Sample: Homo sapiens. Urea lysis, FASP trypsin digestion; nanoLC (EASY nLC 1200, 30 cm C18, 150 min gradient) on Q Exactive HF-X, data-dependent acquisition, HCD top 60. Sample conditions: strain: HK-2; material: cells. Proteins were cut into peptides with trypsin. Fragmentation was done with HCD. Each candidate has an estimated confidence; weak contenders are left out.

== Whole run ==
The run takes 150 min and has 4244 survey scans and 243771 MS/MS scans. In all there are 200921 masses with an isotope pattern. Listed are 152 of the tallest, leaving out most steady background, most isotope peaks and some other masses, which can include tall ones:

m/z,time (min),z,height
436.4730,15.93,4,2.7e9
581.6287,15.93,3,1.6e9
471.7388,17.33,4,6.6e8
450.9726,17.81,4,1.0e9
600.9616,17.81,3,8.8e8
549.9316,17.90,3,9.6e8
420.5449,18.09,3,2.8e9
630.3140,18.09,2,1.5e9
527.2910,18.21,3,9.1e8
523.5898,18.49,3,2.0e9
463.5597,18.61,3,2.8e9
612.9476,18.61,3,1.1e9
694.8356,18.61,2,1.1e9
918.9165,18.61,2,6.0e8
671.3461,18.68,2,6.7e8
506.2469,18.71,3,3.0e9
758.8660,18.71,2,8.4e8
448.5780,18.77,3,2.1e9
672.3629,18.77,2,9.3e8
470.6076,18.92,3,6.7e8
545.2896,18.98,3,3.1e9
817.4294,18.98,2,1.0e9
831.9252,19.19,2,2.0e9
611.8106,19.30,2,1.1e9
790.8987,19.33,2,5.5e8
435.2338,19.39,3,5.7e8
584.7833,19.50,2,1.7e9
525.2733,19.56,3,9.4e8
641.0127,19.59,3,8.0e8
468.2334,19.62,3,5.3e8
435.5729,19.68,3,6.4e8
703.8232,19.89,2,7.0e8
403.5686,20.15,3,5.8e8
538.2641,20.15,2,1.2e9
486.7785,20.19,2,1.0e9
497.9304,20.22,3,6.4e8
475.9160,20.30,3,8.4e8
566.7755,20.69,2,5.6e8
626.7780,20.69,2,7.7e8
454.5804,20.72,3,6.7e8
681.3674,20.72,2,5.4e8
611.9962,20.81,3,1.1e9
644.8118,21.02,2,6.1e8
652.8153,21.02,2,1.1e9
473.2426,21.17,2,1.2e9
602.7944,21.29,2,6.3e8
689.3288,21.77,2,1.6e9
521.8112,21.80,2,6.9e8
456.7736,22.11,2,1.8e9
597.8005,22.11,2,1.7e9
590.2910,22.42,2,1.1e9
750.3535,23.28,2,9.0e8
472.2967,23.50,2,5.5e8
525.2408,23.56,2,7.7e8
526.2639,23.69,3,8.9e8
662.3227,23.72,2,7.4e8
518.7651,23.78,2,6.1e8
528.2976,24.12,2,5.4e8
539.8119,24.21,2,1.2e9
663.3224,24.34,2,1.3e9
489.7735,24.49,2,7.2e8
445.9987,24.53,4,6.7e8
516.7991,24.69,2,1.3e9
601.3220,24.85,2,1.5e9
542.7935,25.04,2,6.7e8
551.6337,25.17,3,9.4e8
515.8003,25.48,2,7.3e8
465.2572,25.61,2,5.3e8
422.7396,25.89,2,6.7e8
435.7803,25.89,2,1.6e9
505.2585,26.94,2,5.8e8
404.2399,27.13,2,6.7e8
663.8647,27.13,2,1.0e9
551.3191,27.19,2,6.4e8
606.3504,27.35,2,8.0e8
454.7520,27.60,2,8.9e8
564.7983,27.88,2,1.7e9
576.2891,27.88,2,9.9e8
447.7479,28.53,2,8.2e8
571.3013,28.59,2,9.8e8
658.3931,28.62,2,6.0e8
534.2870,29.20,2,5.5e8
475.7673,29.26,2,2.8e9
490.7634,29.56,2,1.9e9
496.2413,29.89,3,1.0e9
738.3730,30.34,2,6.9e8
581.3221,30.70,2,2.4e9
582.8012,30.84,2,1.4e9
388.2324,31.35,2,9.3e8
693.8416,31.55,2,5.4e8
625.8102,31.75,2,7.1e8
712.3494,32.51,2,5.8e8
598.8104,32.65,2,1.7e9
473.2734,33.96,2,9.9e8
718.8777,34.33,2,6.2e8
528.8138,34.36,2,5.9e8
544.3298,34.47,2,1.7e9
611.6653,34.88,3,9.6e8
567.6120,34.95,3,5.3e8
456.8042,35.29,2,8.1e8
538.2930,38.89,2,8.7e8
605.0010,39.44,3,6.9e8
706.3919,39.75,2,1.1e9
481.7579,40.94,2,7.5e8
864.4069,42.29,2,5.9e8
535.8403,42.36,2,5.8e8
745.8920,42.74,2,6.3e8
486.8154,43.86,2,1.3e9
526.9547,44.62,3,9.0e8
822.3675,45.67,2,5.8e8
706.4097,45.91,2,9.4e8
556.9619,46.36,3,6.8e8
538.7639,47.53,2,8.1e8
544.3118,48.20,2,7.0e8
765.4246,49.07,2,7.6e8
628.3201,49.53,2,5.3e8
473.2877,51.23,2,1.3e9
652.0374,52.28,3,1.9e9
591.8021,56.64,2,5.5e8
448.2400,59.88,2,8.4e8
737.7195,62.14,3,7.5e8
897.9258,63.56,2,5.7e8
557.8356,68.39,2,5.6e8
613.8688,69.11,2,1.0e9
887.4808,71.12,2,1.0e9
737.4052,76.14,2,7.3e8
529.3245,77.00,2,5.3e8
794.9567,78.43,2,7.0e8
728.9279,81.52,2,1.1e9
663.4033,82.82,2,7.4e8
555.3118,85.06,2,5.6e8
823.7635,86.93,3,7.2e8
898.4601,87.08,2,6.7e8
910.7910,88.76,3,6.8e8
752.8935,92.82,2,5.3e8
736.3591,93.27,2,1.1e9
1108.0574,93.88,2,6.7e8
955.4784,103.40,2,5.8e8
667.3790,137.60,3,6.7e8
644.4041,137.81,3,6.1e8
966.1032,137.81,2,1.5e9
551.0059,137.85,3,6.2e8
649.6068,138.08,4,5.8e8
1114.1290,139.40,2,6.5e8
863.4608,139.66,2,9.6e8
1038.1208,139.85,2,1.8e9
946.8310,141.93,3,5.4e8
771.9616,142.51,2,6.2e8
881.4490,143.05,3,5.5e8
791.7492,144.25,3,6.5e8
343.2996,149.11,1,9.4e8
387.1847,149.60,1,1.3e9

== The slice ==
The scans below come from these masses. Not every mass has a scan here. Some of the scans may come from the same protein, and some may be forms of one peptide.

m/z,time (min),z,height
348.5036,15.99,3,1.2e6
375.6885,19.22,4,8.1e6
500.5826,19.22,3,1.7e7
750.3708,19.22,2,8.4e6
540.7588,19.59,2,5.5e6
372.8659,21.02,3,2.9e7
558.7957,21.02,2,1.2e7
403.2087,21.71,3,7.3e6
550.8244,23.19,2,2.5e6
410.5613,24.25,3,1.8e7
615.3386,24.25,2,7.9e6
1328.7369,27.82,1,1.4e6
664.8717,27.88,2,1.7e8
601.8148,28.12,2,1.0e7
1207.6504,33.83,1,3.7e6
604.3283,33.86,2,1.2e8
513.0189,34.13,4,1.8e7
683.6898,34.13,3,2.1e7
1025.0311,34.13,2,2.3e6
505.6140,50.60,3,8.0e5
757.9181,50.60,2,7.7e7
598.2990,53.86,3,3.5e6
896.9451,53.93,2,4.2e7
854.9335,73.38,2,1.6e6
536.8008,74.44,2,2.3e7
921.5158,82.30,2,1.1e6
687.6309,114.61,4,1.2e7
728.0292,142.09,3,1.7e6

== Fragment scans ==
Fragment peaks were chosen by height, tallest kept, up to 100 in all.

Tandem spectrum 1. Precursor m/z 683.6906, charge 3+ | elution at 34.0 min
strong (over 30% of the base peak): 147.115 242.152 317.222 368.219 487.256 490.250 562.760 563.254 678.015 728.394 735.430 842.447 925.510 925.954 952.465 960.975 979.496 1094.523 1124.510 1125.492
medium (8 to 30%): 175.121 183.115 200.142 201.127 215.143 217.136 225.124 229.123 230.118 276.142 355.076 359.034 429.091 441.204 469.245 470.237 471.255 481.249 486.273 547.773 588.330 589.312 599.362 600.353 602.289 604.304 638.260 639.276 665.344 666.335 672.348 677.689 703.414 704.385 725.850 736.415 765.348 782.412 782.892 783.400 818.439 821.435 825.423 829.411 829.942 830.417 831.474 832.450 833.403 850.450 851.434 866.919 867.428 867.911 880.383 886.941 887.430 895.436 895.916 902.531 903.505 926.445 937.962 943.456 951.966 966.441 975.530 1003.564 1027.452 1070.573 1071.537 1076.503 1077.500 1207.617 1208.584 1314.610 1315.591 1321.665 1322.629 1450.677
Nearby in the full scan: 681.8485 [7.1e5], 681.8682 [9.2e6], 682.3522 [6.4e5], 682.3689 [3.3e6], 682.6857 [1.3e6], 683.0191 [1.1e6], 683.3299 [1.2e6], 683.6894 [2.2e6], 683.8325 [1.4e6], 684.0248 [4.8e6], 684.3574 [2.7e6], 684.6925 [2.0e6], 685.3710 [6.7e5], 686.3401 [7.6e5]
Proposed peptide: KAGTQIENIDEDFRDGLK (prob. 99%)
Ion assignments: 147.115 [y(1)], 183.115 [b(2)-17], 200.142 [b(2)], 230.118 [internal AGT], 317.222 [y(3)], 368.219 [y(6)(2+)], 469.245 [b(5)-17], 481.249 [y(8)-18(2+)], 486.273 [b(5)], 490.250 [y(8)(2+)], 547.773 [y(9)(2+)], 599.362 [b(6)], 604.304 [y(10)(2+)], 677.689 [precursor-18(3+)], 678.015 [precursor-17(3+)], 725.850 [y(12)(2+)], 728.394 [b(7)], 735.430 [y(6)], 825.423 [b(8)-17], 832.450 [y(7)-18], 842.447 [b(8)], 850.450 [y(7)], 866.919 [b(15)(2+)], 867.428 [b(15)(2+) iso1], 895.436 [b(16)(2+)], 943.456 [b(17)-17(2+)], 951.966 [b(17)(2+)], 952.465 [y(17)-17(2+)], 960.975 [y(17)(2+)], 979.496 [y(8)], 1070.573 [b(10)], 1076.503 [y(9)-18], 1077.500 [y(9)-17], 1094.523 [y(9)], 1207.617 [y(10)], 1314.610 [b(12)], 1321.665 [y(11)], 1450.677 [y(12)]

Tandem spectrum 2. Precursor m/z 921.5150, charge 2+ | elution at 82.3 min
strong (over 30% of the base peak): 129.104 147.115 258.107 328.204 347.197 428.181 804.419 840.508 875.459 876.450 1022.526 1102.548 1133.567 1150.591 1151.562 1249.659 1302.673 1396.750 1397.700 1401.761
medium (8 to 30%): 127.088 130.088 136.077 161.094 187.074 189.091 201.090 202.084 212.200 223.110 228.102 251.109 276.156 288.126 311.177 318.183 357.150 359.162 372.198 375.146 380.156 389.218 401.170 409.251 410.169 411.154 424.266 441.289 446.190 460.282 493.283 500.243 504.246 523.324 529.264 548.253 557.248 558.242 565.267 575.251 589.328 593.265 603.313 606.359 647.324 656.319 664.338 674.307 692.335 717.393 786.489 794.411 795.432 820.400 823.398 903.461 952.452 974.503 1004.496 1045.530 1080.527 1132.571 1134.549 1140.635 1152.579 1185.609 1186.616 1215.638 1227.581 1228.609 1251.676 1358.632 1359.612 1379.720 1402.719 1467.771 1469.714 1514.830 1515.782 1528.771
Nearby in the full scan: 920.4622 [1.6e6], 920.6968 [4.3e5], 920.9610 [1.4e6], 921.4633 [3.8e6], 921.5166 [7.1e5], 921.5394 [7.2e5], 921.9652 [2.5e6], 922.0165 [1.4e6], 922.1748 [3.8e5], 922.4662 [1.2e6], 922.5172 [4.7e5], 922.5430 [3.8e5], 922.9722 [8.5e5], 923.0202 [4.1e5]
Proposed peptide: GVK[Carbamyl]LVSIGAEEIVDGNAK (prob. 90%)
Ion assignments: 129.104 [a(2)], 130.088 [y(1)-17], 147.115 [y(1)], 311.177 [b(3)-17], 328.204 [b(3)], 372.198 [y(4)-17], 389.218 [y(4)], 424.266 [b(4)-17], 441.289 [b(4)], 504.246 [y(5)], 523.324 [b(5)-17], 603.313 [y(6)], 804.419 [b(16)-17(2+)], 974.503 [y(9)], 1045.530 [y(10)], 1102.548 [y(11)], 1215.638 [y(12)], 1302.673 [y(13)], 1401.761 [y(14)], 1514.830 [y(15)]

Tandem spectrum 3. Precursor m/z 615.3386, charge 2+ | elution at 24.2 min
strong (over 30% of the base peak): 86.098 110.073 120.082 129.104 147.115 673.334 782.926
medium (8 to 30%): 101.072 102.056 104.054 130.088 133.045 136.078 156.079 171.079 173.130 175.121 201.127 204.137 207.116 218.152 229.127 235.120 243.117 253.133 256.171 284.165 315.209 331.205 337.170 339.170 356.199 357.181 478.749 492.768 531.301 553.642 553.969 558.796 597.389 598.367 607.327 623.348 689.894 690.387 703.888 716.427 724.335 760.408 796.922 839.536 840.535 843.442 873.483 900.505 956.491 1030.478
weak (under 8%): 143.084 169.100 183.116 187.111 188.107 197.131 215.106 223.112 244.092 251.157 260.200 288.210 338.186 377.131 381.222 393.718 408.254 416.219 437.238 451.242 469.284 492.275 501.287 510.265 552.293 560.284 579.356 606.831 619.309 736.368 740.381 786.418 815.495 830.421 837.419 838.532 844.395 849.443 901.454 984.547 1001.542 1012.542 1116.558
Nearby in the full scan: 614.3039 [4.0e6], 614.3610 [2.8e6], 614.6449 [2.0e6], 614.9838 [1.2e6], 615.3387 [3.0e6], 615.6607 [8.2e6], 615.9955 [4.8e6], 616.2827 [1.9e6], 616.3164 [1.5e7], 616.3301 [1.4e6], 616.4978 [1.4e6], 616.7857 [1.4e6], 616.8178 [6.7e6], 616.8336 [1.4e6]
Proposed peptide: IDQLHLEYAK (prob. 99%)
Ion assignments: 86.098 [Imm-L/I], 101.072 [Imm-Q], 102.056 [Imm-E], 110.073 [Imm-H], 129.104 [y(1)-18], 130.088 [y(1)-17], 136.078 [Imm-Y], 147.115 [y(1)], 201.127 [a(2)], 218.152 [y(2)], 339.170 [b(3)-18], 357.181 [b(3)], 381.222 [y(3)], 416.219 [b(7)-18(2+)], 437.238 [y(7)(2+)], 492.275 [y(8)-18(2+)], 492.768 [y(8)-17(2+)], 501.287 [y(8)(2+)], 510.265 [y(4)], 558.796 [y(9)(2+)], 606.831 [precursor-17(2+)], 607.327 [b(5)], 623.348 [y(5)], 760.408 [y(6)], 849.443 [b(7)], 873.483 [y(7)], 1001.542 [y(8)], 1116.558 [y(9)]

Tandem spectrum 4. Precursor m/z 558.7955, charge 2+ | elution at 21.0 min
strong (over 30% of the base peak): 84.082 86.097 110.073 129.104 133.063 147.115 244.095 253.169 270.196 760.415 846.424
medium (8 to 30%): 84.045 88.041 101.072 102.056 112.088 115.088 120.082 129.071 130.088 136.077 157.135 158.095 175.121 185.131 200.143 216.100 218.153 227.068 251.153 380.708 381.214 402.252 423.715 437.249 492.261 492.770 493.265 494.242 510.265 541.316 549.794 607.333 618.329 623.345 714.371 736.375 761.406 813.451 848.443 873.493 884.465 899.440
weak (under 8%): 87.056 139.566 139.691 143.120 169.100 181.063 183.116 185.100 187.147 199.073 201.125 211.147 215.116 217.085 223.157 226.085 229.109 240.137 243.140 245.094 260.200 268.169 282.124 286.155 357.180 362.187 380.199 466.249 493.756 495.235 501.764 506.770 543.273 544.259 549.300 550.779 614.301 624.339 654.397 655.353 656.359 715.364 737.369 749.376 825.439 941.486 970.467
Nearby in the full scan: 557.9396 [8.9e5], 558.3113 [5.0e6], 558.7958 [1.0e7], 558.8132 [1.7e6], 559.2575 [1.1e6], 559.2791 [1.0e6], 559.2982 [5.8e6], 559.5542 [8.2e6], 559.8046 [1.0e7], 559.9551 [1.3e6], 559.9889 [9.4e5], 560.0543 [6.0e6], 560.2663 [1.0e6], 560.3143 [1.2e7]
Against scan 3, this peptide measures about 113.09 Da lighter. Shared peaks include scan 3's y(1), y(2), y(3), y(4), y(5), y(6), y(7) and y(7)(2+). Moved by the same mass: scan 3's b(3) to 244.095 (b(2) here), b(5) to 494.242 (b(4) here).
Proposed peptide: DQLHLEYAK (prob. 99%)
Ion assignments: 84.045 [Imm-E-18], 84.082 [Imm-K-17], 86.097 [Imm-L/I], 88.041 [a(1)], 101.072 [Imm-Q], 102.056 [Imm-E], 110.073 [Imm-H], 129.104 [y(1)-18], 130.088 [y(1)-17], 136.077 [Imm-Y], 147.115 [y(1)], 200.143 [y(2)-18], 201.125 [y(2)-17], 216.100 [a(2)], 218.153 [y(2)], 226.085 [b(2)-18], 227.068 [b(2)-17], 244.095 [b(2)], 357.180 [b(3)], 362.187 [internal HLE-18], 380.199 [internal HLE], 380.708 [y(6)(2+)], 381.214 [y(3)], 437.249 [y(7)(2+)], 466.249 [a(4)], 492.770 [y(8)-17(2+)], 494.242 [b(4)], 510.265 [y(4)], 549.794 [precursor-18(2+)], 607.333 [b(5)], 623.345 [y(5)], 736.375 [b(6)], 760.415 [y(6)], 873.493 [y(7)], 899.440 [b(7)], 970.467 [b(8)]

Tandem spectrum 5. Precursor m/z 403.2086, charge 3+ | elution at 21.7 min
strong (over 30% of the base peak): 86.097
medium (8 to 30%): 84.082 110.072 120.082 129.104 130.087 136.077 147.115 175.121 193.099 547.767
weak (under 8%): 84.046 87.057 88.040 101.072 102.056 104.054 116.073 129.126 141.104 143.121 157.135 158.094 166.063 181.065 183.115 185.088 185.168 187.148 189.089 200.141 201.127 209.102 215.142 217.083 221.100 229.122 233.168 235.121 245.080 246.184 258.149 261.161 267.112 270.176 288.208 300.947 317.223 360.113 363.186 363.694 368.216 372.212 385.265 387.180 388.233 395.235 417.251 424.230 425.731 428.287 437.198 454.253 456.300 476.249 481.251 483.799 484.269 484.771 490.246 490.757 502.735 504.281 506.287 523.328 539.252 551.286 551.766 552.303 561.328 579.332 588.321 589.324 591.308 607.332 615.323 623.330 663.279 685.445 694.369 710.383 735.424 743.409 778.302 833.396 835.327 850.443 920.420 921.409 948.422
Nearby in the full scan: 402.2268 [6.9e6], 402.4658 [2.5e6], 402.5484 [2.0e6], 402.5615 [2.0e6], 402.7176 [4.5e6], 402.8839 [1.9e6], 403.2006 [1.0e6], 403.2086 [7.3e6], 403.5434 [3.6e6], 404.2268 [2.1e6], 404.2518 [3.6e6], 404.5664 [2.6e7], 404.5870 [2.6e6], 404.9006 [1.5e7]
Against scan 1, the neutral mass is about 841.45 Da lighter. The peaks in common include that scan's y(1), y(3), y(6), y(6)(2+) and y(9)(2+). Moved by the same mass: scan 1's b(10) to 229.122 (b(2) here).
Proposed peptide: IDEDFRDGLK (prob. 99%)
Ion assignments: 84.046 [Imm-E-18], 84.082 [Imm-K-17], 86.097 [Imm-L/I], 88.040 [Imm-D], 102.056 [Imm-E], 120.082 [Imm-F], 129.104 [y(1)-18], 130.087 [y(1)-17], 147.115 [y(1)], 201.127 [a(2)], 217.083 [internal DE-28], 229.122 [b(2)], 245.080 [internal DE], 317.223 [y(3)], 368.216 [y(6)(2+)], 425.731 [y(7)(2+)], 437.198 [b(7)-18(2+)], 481.251 [y(8)-18(2+)], 539.252 [y(9)-17(2+)], 547.767 [y(9)(2+)], 735.424 [y(6)], 920.420 [a(8)], 948.422 [b(8)]

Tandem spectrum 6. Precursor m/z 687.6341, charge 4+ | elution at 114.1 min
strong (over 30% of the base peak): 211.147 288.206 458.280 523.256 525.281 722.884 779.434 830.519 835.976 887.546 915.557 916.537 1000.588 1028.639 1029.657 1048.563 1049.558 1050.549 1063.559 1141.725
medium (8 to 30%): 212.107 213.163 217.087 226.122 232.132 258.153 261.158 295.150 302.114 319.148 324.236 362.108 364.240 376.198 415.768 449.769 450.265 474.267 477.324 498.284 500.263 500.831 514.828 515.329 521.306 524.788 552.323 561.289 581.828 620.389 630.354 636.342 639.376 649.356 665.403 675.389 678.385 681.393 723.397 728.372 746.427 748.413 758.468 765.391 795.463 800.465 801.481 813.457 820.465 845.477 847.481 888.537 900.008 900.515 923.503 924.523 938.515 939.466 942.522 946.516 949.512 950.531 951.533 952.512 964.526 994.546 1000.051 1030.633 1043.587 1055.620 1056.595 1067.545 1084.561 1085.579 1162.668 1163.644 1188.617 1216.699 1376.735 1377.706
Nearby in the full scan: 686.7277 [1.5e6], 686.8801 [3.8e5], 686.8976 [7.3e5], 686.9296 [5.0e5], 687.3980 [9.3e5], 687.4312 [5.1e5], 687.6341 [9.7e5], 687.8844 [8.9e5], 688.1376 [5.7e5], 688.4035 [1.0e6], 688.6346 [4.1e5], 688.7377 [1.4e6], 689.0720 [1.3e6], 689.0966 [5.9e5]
Proposed peptide: KPNLDLLEQQHQLIQEALIFDNK (prob. 98%)
Ion assignments: 261.158 [y(2)], 523.256 [y(4)], 636.342 [y(5)], 681.393 [b(6)], 722.884 [b(12)(2+)], 779.434 [b(13)(2+)], 820.465 [y(7)], 835.976 [b(14)(2+)], 900.008 [b(15)(2+)], 900.515 [b(15)(2+) iso1], 949.512 [y(8)], 964.526 [b(16)(2+)], 1000.051 [b(17)(2+)], 1056.595 [b(18)(2+)]

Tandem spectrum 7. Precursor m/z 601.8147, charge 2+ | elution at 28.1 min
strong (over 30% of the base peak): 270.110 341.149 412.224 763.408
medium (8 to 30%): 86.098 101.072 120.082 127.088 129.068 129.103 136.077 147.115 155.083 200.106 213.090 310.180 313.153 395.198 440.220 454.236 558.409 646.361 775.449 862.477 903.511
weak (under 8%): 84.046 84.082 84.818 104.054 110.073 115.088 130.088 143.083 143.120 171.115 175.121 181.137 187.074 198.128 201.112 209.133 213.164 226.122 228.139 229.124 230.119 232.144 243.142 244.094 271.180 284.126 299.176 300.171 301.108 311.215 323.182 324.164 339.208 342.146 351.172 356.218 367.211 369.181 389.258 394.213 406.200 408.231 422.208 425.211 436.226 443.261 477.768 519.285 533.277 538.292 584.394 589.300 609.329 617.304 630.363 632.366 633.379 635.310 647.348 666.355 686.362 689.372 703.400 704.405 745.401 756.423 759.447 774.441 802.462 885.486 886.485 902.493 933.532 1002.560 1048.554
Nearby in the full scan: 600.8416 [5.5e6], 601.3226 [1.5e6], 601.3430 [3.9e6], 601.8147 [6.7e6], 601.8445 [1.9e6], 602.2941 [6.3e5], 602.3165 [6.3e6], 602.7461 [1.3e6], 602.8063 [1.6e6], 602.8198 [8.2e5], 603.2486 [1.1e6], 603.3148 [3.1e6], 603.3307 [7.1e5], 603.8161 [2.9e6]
Proposed peptide: GPDAVPGALDYK (prob. 99%)
Ion assignments: 84.082 [Imm-K-17], 86.098 [Imm-L/I], 127.088 [a(2)], 129.103 [y(1)-18], 130.088 [y(1)-17], 136.077 [Imm-Y], 147.115 [y(1)], 155.083 [b(2)], 226.122 [internal PGA], 270.110 [b(3)], 284.126 [internal PDA], 310.180 [y(2)], 313.153 [a(4)], 339.208 [internal PGAL], 341.149 [b(4)], 412.224 [a(5)], 422.208 [b(5)-18], 425.211 [y(3)], 440.220 [b(5)], 454.236 [internal PGALD], 538.292 [y(4)], 609.329 [y(5)], 617.304 [internal PGALDY], 666.355 [y(6)], 745.401 [y(7)-18], 763.408 [y(7)], 862.477 [y(8)]

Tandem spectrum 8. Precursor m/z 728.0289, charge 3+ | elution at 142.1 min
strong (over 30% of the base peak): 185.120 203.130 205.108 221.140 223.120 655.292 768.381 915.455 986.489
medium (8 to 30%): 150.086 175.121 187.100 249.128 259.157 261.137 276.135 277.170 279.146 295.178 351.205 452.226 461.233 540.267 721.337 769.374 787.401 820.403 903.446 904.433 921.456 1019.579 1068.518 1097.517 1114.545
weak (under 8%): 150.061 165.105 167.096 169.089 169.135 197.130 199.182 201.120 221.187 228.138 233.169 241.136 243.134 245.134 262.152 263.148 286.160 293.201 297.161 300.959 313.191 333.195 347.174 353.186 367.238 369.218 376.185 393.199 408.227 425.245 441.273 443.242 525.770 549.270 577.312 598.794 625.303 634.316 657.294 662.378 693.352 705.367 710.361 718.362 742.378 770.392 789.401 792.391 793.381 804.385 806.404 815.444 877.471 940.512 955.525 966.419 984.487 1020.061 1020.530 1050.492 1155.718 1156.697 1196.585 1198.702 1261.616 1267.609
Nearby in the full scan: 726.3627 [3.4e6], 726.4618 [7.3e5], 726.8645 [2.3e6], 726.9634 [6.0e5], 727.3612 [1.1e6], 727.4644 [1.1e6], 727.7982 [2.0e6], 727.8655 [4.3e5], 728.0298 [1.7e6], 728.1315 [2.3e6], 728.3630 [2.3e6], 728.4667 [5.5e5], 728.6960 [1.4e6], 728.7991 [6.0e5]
Proposed peptide: DPNHSGLVTFQAFIDFMSR (prob. 99%)
Ion assignments: 175.121 [y(1)], 262.152 [y(2)], 347.174 [internal FQA], 376.185 [y(6)-17(2+)], 393.199 [y(3)], 452.226 [b(9)-18(2+)], 461.233 [b(9)(2+)], 540.267 [y(4)], 549.270 [y(9)-17(2+)], 598.794 [b(11)(2+)], 625.303 [b(12)-18(2+)], 634.316 [b(12)(2+)], 655.292 [y(5)], 721.337 [b(7)], 768.381 [y(6)], 820.403 [b(8)], 903.446 [b(9)-18], 904.433 [b(9)-17], 915.455 [y(7)], 921.456 [b(9)], 986.489 [y(8)], 1068.518 [b(10)], 1097.517 [y(9)-17], 1114.545 [y(9)], 1196.585 [b(11)], 1261.616 [y(10)], 1267.609 [b(12)]

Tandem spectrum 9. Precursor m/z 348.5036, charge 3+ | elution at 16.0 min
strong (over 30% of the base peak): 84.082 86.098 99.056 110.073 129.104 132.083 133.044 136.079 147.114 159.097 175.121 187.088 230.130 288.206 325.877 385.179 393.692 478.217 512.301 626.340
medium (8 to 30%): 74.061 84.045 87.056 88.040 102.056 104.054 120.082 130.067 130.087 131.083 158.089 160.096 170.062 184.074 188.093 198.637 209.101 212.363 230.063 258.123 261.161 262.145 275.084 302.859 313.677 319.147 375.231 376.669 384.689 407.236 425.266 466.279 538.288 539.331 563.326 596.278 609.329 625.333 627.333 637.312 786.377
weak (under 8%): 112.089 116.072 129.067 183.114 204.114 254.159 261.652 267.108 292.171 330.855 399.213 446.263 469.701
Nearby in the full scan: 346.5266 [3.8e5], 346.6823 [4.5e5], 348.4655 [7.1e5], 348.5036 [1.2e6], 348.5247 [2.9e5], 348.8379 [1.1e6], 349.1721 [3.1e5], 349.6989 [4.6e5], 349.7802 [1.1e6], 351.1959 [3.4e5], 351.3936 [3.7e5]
Proposed peptide: AWC[Carbamidomethyl]NSHLR (prob. 99%)
Ion assignments: 86.098 [Imm-L/I], 87.056 [Imm-N], 110.073 [Imm-H], 112.089 [Imm-R-17], 133.044 [Imm-C(cam)], 175.121 [y(1)], 230.130 [a(2)], 258.123 [b(2)], 288.206 [y(2)], 313.677 [y(5)(2+)], 384.689 [y(6)-18(2+)], 385.179 [y(6)-17(2+)], 393.692 [y(6)(2+)], 425.266 [y(3)], 478.217 [y(7)-17(2+)], 512.301 [y(4)], 626.340 [y(5)], 786.377 [y(6)]

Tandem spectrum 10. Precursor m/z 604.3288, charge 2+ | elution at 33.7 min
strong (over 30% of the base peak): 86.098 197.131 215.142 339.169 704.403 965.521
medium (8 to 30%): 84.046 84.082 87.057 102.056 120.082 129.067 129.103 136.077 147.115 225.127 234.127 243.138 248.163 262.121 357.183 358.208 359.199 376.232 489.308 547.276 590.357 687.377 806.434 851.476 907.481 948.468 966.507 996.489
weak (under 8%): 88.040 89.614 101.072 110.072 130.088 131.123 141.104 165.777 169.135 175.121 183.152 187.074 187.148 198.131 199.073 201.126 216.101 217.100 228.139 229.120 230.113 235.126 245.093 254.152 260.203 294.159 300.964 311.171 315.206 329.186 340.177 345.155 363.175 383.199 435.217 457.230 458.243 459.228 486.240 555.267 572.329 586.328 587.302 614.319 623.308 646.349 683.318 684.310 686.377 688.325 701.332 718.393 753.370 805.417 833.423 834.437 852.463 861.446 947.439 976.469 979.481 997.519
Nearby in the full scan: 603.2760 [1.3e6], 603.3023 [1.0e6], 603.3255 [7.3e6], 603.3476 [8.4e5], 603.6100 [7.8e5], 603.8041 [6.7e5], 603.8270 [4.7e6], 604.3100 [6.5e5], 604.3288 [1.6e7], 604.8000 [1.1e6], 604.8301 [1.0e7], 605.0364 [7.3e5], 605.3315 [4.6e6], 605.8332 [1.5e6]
Proposed peptide: EINFNTLQTK (prob. 99%)
Ion assignments: 84.046 [Imm-E-18], 84.082 [Imm-K-17], 86.098 [Imm-L/I], 87.057 [Imm-N], 101.072 [Imm-Q], 102.056 [a(1)], 120.082 [Imm-F], 129.103 [y(1)-18], 130.088 [y(1)-17], 147.115 [y(1)], 215.142 [a(2)], 216.101 [internal NT], 225.127 [b(2)-18], 228.139 [internal IN], 234.127 [internal NF-28], 243.138 [b(2)], 248.163 [y(2)], 262.121 [internal NF], 329.186 [a(3)], 339.169 [b(3)-18], 357.183 [b(3)], 358.208 [y(3)-18], 359.199 [y(3)-17], 363.175 [internal FNT], 376.232 [y(3)], 486.240 [b(4)-18], 489.308 [y(4)], 590.357 [y(5)], 687.377 [y(6)-17], 701.332 [b(6)-18], 704.403 [y(6)], 834.437 [y(7)-17], 851.476 [y(7)], 965.521 [y(8)]

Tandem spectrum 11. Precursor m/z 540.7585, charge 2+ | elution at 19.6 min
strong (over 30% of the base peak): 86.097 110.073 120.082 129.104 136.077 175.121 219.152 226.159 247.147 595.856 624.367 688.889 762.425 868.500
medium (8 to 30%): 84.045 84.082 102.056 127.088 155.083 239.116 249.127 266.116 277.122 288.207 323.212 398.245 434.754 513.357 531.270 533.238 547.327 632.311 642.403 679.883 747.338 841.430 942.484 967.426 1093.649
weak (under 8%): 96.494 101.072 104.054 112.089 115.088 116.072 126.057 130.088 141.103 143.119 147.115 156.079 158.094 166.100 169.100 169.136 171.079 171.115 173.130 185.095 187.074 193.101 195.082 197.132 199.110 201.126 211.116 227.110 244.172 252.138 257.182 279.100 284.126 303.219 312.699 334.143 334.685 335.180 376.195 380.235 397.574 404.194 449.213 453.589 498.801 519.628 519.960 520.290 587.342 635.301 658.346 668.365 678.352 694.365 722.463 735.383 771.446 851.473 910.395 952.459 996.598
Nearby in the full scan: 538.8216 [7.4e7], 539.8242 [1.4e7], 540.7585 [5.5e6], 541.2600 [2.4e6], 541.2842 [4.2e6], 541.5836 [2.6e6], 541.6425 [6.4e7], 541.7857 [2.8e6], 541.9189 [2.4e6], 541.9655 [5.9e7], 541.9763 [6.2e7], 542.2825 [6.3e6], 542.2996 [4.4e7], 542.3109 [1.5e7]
Proposed peptide: LGYDVENDR (prob. 90%)
Ion assignments: 84.045 [Imm-E-18], 86.097 [Imm-L/I], 102.056 [Imm-E], 112.089 [Imm-R-17], 136.077 [Imm-Y], 143.119 [a(2)], 158.094 [y(1)-17], 171.115 [b(2)], 175.121 [y(1)], 404.194 [y(3)], 449.213 [b(4)], 533.238 [y(4)], 632.311 [y(5)], 747.338 [y(6)], 910.395 [y(7)], 967.426 [y(8)]

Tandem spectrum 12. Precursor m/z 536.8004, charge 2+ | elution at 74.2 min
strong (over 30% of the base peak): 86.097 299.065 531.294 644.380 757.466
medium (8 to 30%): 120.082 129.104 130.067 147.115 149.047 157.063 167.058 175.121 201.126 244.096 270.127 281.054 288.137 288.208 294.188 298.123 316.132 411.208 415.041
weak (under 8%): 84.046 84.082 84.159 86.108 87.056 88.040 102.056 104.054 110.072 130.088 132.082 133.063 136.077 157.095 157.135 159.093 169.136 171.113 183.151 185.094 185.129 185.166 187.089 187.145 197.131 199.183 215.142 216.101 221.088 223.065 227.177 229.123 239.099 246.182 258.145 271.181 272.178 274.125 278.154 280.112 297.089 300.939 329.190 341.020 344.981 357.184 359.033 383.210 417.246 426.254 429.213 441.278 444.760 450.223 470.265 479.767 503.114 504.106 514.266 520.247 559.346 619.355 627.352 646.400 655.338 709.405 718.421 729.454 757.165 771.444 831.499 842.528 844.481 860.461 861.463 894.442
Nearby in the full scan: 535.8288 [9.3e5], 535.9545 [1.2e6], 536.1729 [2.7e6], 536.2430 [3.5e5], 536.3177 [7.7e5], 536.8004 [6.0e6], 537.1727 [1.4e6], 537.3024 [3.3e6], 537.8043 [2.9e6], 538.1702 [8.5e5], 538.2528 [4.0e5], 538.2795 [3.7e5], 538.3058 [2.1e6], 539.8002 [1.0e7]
Proposed peptide: EWLLNEIR (prob. 99%)
Ion assignments: 84.046 [Imm-E-18], 86.097 [Imm-L/I], 87.056 [Imm-N], 102.056 [a(1)], 159.093 [Imm-W], 175.121 [y(1)], 199.183 [internal LL-28], 216.101 [internal NE-28], 227.177 [internal LL], 244.096 [internal NE], 271.181 [y(2)-17], 288.137 [a(2)], 288.208 [y(2)], 298.123 [b(2)-18], 316.132 [b(2)], 411.208 [b(3)-18], 417.246 [y(3)], 429.213 [b(3)], 470.265 [internal LLNE], 514.266 [y(4)-17], 531.294 [y(4)], 627.352 [y(5)-17], 644.380 [y(5)], 757.466 [y(6)]

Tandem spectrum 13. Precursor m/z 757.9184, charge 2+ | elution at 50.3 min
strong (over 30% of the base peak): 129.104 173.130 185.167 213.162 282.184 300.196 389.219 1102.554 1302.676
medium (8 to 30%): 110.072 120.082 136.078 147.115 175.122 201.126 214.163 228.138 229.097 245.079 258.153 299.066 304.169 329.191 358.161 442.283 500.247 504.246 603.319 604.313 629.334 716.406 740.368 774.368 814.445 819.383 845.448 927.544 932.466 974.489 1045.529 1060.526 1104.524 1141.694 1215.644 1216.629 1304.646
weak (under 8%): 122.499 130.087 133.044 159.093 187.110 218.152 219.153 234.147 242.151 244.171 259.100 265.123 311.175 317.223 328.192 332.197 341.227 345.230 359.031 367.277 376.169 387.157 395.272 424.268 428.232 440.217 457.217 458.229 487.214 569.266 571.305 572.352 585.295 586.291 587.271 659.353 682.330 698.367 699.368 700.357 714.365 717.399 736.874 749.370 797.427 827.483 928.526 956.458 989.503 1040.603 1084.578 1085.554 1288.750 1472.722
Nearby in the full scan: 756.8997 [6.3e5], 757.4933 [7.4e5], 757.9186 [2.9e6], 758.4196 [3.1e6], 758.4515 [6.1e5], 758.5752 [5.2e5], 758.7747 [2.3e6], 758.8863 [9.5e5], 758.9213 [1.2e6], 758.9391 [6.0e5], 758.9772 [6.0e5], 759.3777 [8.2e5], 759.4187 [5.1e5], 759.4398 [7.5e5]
Compared with scan 2, this peptide measures about 327.19 Da lighter. Recurring here: scan 2's y(4), y(5), y(6), y(9), y(10), y(11), y(12) and y(13).
Proposed peptide: LVSIGAEEIVDGNAK (prob. 99%)
Ion assignments: 129.104 [y(1)-18], 130.087 [y(1)-17], 147.115 [y(1)], 185.167 [a(2)], 187.110 [internal VS], 201.126 [y(2)-17], 213.162 [b(2)], 218.152 [y(2)], 242.151 [internal IGA], 282.184 [b(3)-18], 300.196 [b(3)], 328.192 [internal IVD], 332.197 [y(3)], 387.157 [internal GAEE], 389.219 [y(4)], 395.272 [b(4)-18], 504.246 [y(5)], 586.291 [y(6)-17], 603.319 [y(6)], 699.368 [y(7)-17], 716.406 [y(7)], 845.448 [y(8)], 974.489 [y(9)], 1045.529 [y(10)], 1102.554 [y(11)], 1215.644 [y(12)], 1302.676 [y(13)]

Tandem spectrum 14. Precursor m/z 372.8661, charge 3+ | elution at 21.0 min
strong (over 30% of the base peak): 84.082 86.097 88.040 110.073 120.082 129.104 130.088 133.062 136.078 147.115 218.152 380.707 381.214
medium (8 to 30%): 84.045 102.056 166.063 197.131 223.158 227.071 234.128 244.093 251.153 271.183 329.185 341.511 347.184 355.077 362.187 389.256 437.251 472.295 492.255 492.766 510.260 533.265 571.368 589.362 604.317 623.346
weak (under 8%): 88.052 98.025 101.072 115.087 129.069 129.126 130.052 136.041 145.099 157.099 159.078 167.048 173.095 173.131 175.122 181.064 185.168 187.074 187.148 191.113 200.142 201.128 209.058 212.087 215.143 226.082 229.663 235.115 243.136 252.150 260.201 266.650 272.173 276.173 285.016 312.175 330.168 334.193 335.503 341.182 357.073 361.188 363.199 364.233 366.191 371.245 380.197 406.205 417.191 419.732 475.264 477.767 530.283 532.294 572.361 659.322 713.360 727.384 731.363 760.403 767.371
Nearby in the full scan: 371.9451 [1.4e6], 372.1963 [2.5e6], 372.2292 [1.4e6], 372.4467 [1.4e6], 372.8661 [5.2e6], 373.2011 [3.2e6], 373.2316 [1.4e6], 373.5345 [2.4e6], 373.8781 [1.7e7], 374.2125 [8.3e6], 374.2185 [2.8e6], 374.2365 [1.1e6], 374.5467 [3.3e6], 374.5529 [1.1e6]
Same neutral mass as scan 4, in a different charge state and at about the same time. Recurring here: that scan's y(1), y(2), y(3), y(4), y(5), y(6), y(6)(2+) and y(7)(2+).
Proposed peptide: DQLHLEYAK (prob. 99%)
Ion assignments: 84.045 [Imm-E-18], 84.082 [Imm-K-17], 86.097 [Imm-L/I], 88.040 [a(1)], 101.072 [Imm-Q], 102.056 [Imm-E], 110.073 [Imm-H], 129.104 [y(1)-18], 130.088 [y(1)-17], 136.078 [Imm-Y], 147.115 [y(1)], 191.113 [y(3)(2+)], 200.142 [y(2)-18], 201.128 [y(2)-17], 215.143 [internal LE-28], 218.152 [y(2)], 223.158 [internal LH-28], 226.082 [b(2)-18], 227.071 [b(2)-17], 243.136 [internal LE], 244.093 [b(2)], 251.153 [internal LH], 312.175 [y(5)(2+)], 329.185 [a(3)], 362.187 [internal HLE-18], 380.197 [internal HLE], 380.707 [y(6)(2+)], 381.214 [y(3)], 437.251 [y(7)(2+)], 492.255 [y(4)-18], 492.766 [y(8)-17(2+)], 510.260 [y(4)], 623.346 [y(5)], 760.403 [y(6)]

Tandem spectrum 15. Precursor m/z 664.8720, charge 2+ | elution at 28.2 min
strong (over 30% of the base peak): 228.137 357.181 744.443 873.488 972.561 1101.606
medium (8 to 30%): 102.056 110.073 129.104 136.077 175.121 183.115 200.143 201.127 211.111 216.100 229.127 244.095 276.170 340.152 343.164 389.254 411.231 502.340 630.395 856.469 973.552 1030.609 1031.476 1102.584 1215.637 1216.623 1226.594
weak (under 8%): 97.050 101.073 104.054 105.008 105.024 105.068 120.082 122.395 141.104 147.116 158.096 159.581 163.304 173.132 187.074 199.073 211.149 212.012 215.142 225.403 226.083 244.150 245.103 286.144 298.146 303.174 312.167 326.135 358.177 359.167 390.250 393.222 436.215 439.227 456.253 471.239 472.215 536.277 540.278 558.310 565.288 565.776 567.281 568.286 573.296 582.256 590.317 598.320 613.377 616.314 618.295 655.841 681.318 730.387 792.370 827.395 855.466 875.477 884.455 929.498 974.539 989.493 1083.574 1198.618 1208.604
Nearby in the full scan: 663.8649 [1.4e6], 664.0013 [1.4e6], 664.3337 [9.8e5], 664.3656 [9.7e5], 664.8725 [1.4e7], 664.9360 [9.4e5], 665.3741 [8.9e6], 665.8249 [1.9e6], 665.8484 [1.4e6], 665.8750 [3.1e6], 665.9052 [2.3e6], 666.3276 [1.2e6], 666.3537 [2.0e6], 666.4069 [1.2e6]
Proposed peptide: INEVENQILTR (prob. 99%)
Ion assignments: 101.073 [Imm-Q], 102.056 [Imm-E], 158.096 [y(1)-17], 175.121 [y(1)], 200.143 [a(2)], 211.111 [b(2)-17], 215.142 [internal LT], 216.100 [internal NE-28], 226.083 [internal NE-18], 228.137 [b(2)], 244.095 [internal NE], 276.170 [y(2)], 340.152 [b(3)-17], 343.164 [internal NEV], 357.181 [b(3)], 389.254 [y(3)], 439.227 [b(4)-17], 456.253 [b(4)], 502.340 [y(4)], 567.281 [b(5)-18], 613.377 [y(5)-17], 630.395 [y(5)], 681.318 [b(6)-18], 744.443 [y(6)], 827.395 [b(7)], 855.466 [y(7)-18], 856.469 [y(7)-17], 873.488 [y(7)], 972.561 [y(8)], 1101.606 [y(9)], 1198.618 [y(10)-17], 1215.637 [y(10)]

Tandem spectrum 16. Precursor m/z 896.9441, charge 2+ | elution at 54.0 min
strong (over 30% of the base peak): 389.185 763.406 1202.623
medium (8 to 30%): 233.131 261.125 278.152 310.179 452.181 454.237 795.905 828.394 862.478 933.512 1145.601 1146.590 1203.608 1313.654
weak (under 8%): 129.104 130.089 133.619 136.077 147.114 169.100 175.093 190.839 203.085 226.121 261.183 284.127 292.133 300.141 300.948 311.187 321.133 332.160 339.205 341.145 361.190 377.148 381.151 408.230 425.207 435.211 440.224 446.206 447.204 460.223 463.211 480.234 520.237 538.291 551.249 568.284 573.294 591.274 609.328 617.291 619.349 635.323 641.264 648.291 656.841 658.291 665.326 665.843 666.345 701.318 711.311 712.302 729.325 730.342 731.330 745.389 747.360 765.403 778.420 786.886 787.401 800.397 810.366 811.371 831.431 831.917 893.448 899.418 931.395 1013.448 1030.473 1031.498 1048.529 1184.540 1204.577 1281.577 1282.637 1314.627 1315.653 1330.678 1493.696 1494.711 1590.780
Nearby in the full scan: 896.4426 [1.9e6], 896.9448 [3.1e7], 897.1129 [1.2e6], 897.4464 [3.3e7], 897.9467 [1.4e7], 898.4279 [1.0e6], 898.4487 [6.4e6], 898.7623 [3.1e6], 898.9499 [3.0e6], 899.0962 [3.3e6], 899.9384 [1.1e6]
Against scan 7, the neutral mass is about 590.26 Da heavier. Shared peaks include that scan's y(1), y(2), y(3), y(4), y(5), y(6), y(7) and y(8). Shifted by that mass: that scan's b(4) to 931.395 (b(9) here), b(5) to 1030.473 (b(10) here).
Proposed peptide: MAPYQGPDAVPGALDYK (prob. 99%)
Ion assignments: 129.104 [y(1)-18], 130.089 [y(1)-17], 136.077 [Imm-Y], 147.114 [y(1)], 169.100 [internal AP], 175.093 [a(2)], 203.085 [b(2)], 226.121 [internal PGA], 233.131 [internal PY-28], 261.125 [internal PY], 284.127 [internal PDA], 292.133 [internal YQ], 300.141 [b(3)], 310.179 [y(2)], 339.205 [internal PGAL], 389.185 [internal PYQ], 425.207 [y(3)], 435.211 [a(4)], 446.206 [internal PYQG], 454.237 [internal PGALD], 460.223 [internal APYQ], 463.211 [b(4)], 538.291 [y(4)], 573.294 [y(11)(2+)], 591.274 [b(5)], 609.328 [y(5)], 648.291 [b(6)], 656.841 [y(13)-18(2+)], 658.291 [internal PYQGPD], 665.843 [y(13)(2+)], 666.345 [y(6)], 745.389 [y(7)-18], 747.360 [y(14)(2+)], 763.406 [y(7)], 786.886 [y(15)-18(2+)], 787.401 [y(15)-17(2+)], 795.905 [y(15)(2+)], 831.431 [y(16)(2+)], 862.478 [y(8)], 931.395 [b(9)], 933.512 [y(9)], 1013.448 [b(10)-17], 1030.473 [b(10)], 1031.498 [y(10)-17], 1048.529 [y(10)], 1145.601 [y(11)], 1184.540 [b(12)], 1202.623 [y(12)], 1313.654 [y(13)-17], 1330.678 [y(13)], 1590.780 [y(15)]

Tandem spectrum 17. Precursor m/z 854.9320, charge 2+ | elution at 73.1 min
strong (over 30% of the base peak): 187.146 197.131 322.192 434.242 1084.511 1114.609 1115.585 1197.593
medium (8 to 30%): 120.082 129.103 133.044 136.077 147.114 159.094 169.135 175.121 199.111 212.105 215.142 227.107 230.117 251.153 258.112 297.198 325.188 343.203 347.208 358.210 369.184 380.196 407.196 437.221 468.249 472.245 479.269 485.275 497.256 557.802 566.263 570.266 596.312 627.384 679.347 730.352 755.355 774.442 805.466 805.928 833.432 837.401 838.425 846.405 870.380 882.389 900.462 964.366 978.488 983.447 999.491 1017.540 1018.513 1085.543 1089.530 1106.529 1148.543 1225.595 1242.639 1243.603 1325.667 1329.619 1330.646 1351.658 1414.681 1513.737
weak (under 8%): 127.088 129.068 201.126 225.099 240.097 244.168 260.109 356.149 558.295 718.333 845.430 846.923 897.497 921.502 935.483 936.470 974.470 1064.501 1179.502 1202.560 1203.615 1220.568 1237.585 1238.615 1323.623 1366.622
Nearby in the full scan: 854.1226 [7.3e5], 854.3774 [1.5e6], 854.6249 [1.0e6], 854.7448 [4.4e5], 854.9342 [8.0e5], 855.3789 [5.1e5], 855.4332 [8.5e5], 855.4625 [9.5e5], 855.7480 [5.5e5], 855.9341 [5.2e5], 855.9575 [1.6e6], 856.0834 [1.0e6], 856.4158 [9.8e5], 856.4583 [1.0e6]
Proposed peptide: TIQEMQQK[Carbamyl]LEDFR (prob. 90%)
Ion assignments: 120.082 [Imm-F], 175.121 [y(1)], 187.146 [a(2)], 197.131 [b(2)-18], 215.142 [b(2)], 322.192 [y(2)], 325.188 [b(3)-18], 343.203 [b(3)], 437.221 [y(3)], 472.245 [b(4)], 566.263 [y(4)], 679.347 [y(5)], 833.432 [y(6)-17], 846.405 [precursor-17(2+)], 978.488 [y(7)], 1089.530 [y(8)-17], 1220.568 [y(9)-17], 1237.585 [y(9)]

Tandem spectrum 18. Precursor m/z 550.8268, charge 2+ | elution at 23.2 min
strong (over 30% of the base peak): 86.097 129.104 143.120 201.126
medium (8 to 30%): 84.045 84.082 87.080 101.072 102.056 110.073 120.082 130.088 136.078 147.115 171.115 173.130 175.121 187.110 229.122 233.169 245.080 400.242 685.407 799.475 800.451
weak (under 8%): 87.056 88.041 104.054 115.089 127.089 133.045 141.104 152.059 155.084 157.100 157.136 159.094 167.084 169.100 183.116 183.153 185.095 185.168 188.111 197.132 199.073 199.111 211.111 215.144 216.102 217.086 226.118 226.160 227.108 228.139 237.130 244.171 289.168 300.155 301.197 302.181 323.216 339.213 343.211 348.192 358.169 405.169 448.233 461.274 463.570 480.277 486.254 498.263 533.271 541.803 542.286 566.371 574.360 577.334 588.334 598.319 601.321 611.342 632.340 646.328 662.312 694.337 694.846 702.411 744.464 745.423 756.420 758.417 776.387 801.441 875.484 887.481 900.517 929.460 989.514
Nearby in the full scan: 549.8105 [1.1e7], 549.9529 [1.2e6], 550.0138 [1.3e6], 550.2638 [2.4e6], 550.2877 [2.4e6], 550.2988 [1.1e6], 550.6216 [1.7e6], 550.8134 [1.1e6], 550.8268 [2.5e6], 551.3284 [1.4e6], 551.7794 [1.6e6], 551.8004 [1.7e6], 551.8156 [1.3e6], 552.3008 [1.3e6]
Proposed peptide: TVTPQIINSK (prob. 99%)
Ion assignments: 84.045 [Imm-Q-17], 84.082 [Imm-K-17], 86.097 [Imm-L/I], 87.056 [Imm-N], 101.072 [Imm-Q], 129.104 [y(1)-18], 130.088 [y(1)-17], 147.115 [y(1)], 173.130 [a(2)], 183.116 [b(2)-18], 201.126 [b(2)], 348.192 [y(3)], 400.242 [y(7)(2+)], 461.274 [y(4)], 574.360 [y(5)], 685.407 [y(6)-17], 702.411 [y(6)], 799.475 [y(7)], 900.517 [y(8)]

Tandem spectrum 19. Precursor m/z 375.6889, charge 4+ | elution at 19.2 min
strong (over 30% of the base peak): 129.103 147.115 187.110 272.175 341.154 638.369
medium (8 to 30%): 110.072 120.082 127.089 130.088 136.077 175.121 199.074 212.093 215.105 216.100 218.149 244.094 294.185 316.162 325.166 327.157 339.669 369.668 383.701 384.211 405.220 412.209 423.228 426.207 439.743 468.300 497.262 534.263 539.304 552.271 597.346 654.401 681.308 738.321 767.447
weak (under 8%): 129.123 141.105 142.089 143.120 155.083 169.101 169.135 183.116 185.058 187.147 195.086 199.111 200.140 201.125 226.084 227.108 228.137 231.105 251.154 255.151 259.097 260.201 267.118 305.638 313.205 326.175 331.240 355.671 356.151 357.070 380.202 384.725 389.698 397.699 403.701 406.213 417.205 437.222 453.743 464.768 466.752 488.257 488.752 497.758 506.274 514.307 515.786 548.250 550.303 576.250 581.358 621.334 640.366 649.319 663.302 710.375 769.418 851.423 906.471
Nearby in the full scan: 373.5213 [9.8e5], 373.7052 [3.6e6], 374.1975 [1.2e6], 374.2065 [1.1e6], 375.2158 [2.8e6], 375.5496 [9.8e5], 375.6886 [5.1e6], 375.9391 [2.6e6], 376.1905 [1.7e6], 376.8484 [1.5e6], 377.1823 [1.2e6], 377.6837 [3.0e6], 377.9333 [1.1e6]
Proposed peptide: DKDHGGALGPEEFK (prob. 99%)
Ion assignments: 110.072 [Imm-H], 120.082 [Imm-F], 129.103 [y(1)-18], 130.088 [y(1)-17], 147.115 [y(1)], 227.108 [b(2)-17], 294.185 [y(2)], 305.638 [b(6)(2+)], 316.162 [y(5)-18(2+)], 325.166 [y(5)(2+)], 341.154 [b(7)(2+)], 356.151 [internal PEE], 397.699 [b(8)(2+)], 405.220 [y(3)-18], 417.205 [b(9)-18(2+)], 423.228 [y(3)], 426.207 [b(9)(2+)], 437.222 [y(8)-17(2+)], 534.263 [y(4)-18], 552.271 [y(4)], 649.319 [y(5)], 663.302 [b(7)-18], 681.308 [b(7)], 851.423 [b(9)]

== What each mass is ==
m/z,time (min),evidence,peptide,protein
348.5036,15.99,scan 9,AWC[Carbamidomethyl]NSHLR,ACTN4 (or a close relative)
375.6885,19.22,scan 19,DKDHGGALGPEEFK,ACTN4
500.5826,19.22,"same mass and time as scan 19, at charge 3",DKDHGGALGPEEFK,ACTN4
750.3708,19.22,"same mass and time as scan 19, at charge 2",DKDHGGALGPEEFK,ACTN4
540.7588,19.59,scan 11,LGYDVENDR,ACTN4
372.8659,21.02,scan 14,DQLHLEYAK,ACTN4
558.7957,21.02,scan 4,DQLHLEYAK,ACTN4
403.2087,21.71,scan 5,IDEDFRDGLK,ACTN4
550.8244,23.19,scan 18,TVTPQIINSK,ACTN4
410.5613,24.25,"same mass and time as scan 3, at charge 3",IDQLHLEYAK,ACTN4
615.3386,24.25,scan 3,IDQLHLEYAK,ACTN4
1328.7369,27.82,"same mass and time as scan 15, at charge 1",INEVENQILTR,ACTN4 (or a close relative)
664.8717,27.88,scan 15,INEVENQILTR,ACTN4 (or a close relative)
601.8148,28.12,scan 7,GPDAVPGALDYK,ACTN4
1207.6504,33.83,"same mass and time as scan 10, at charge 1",EINFNTLQTK,ACTN4 (or a close relative)
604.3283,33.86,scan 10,EINFNTLQTK,ACTN4 (or a close relative)
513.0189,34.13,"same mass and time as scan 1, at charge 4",KAGTQIENIDEDFRDGLK,ACTN4
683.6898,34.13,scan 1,KAGTQIENIDEDFRDGLK,ACTN4
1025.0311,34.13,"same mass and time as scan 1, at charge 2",KAGTQIENIDEDFRDGLK,ACTN4
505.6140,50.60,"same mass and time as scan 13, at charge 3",LVSIGAEEIVDGNAK,ACTN4
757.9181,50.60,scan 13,LVSIGAEEIVDGNAK,ACTN4
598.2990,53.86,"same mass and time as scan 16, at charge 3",MAPYQGPDAVPGALDYK,ACTN4
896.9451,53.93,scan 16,MAPYQGPDAVPGALDYK,ACTN4
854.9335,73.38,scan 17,TIQEMQQK[Carbamyl]LEDFR,ACTN4
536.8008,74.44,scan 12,EWLLNEIR,ACTN4 (or a close relative)
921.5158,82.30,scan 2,GVK[Carbamyl]LVSIGAEEIVDGNAK,ACTN4
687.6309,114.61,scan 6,KPNLDLLEQQHQLIQEALIFDNK,ACTN4
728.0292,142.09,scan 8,DPNHSGLVTFQAFIDFMSR,ACTN4

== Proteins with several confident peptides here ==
- Scans 1, 2, 3, 4, 5, 6, 7, 8, 9, 10, 11, 12, 13, 14, 15, 16, 17, 18 and 19: 18 peptides of Alpha-actinin-4 (ACTN4, O43707). These scans cover residues 58-83, 123-140, 324-336, 354-363, 399-406, 526-535, 613-622, 701-723, 747-757, 778-791, 797-805, 819-837 and 883-899 of its 911 residues. 4 of the peptides could also come from a close relative.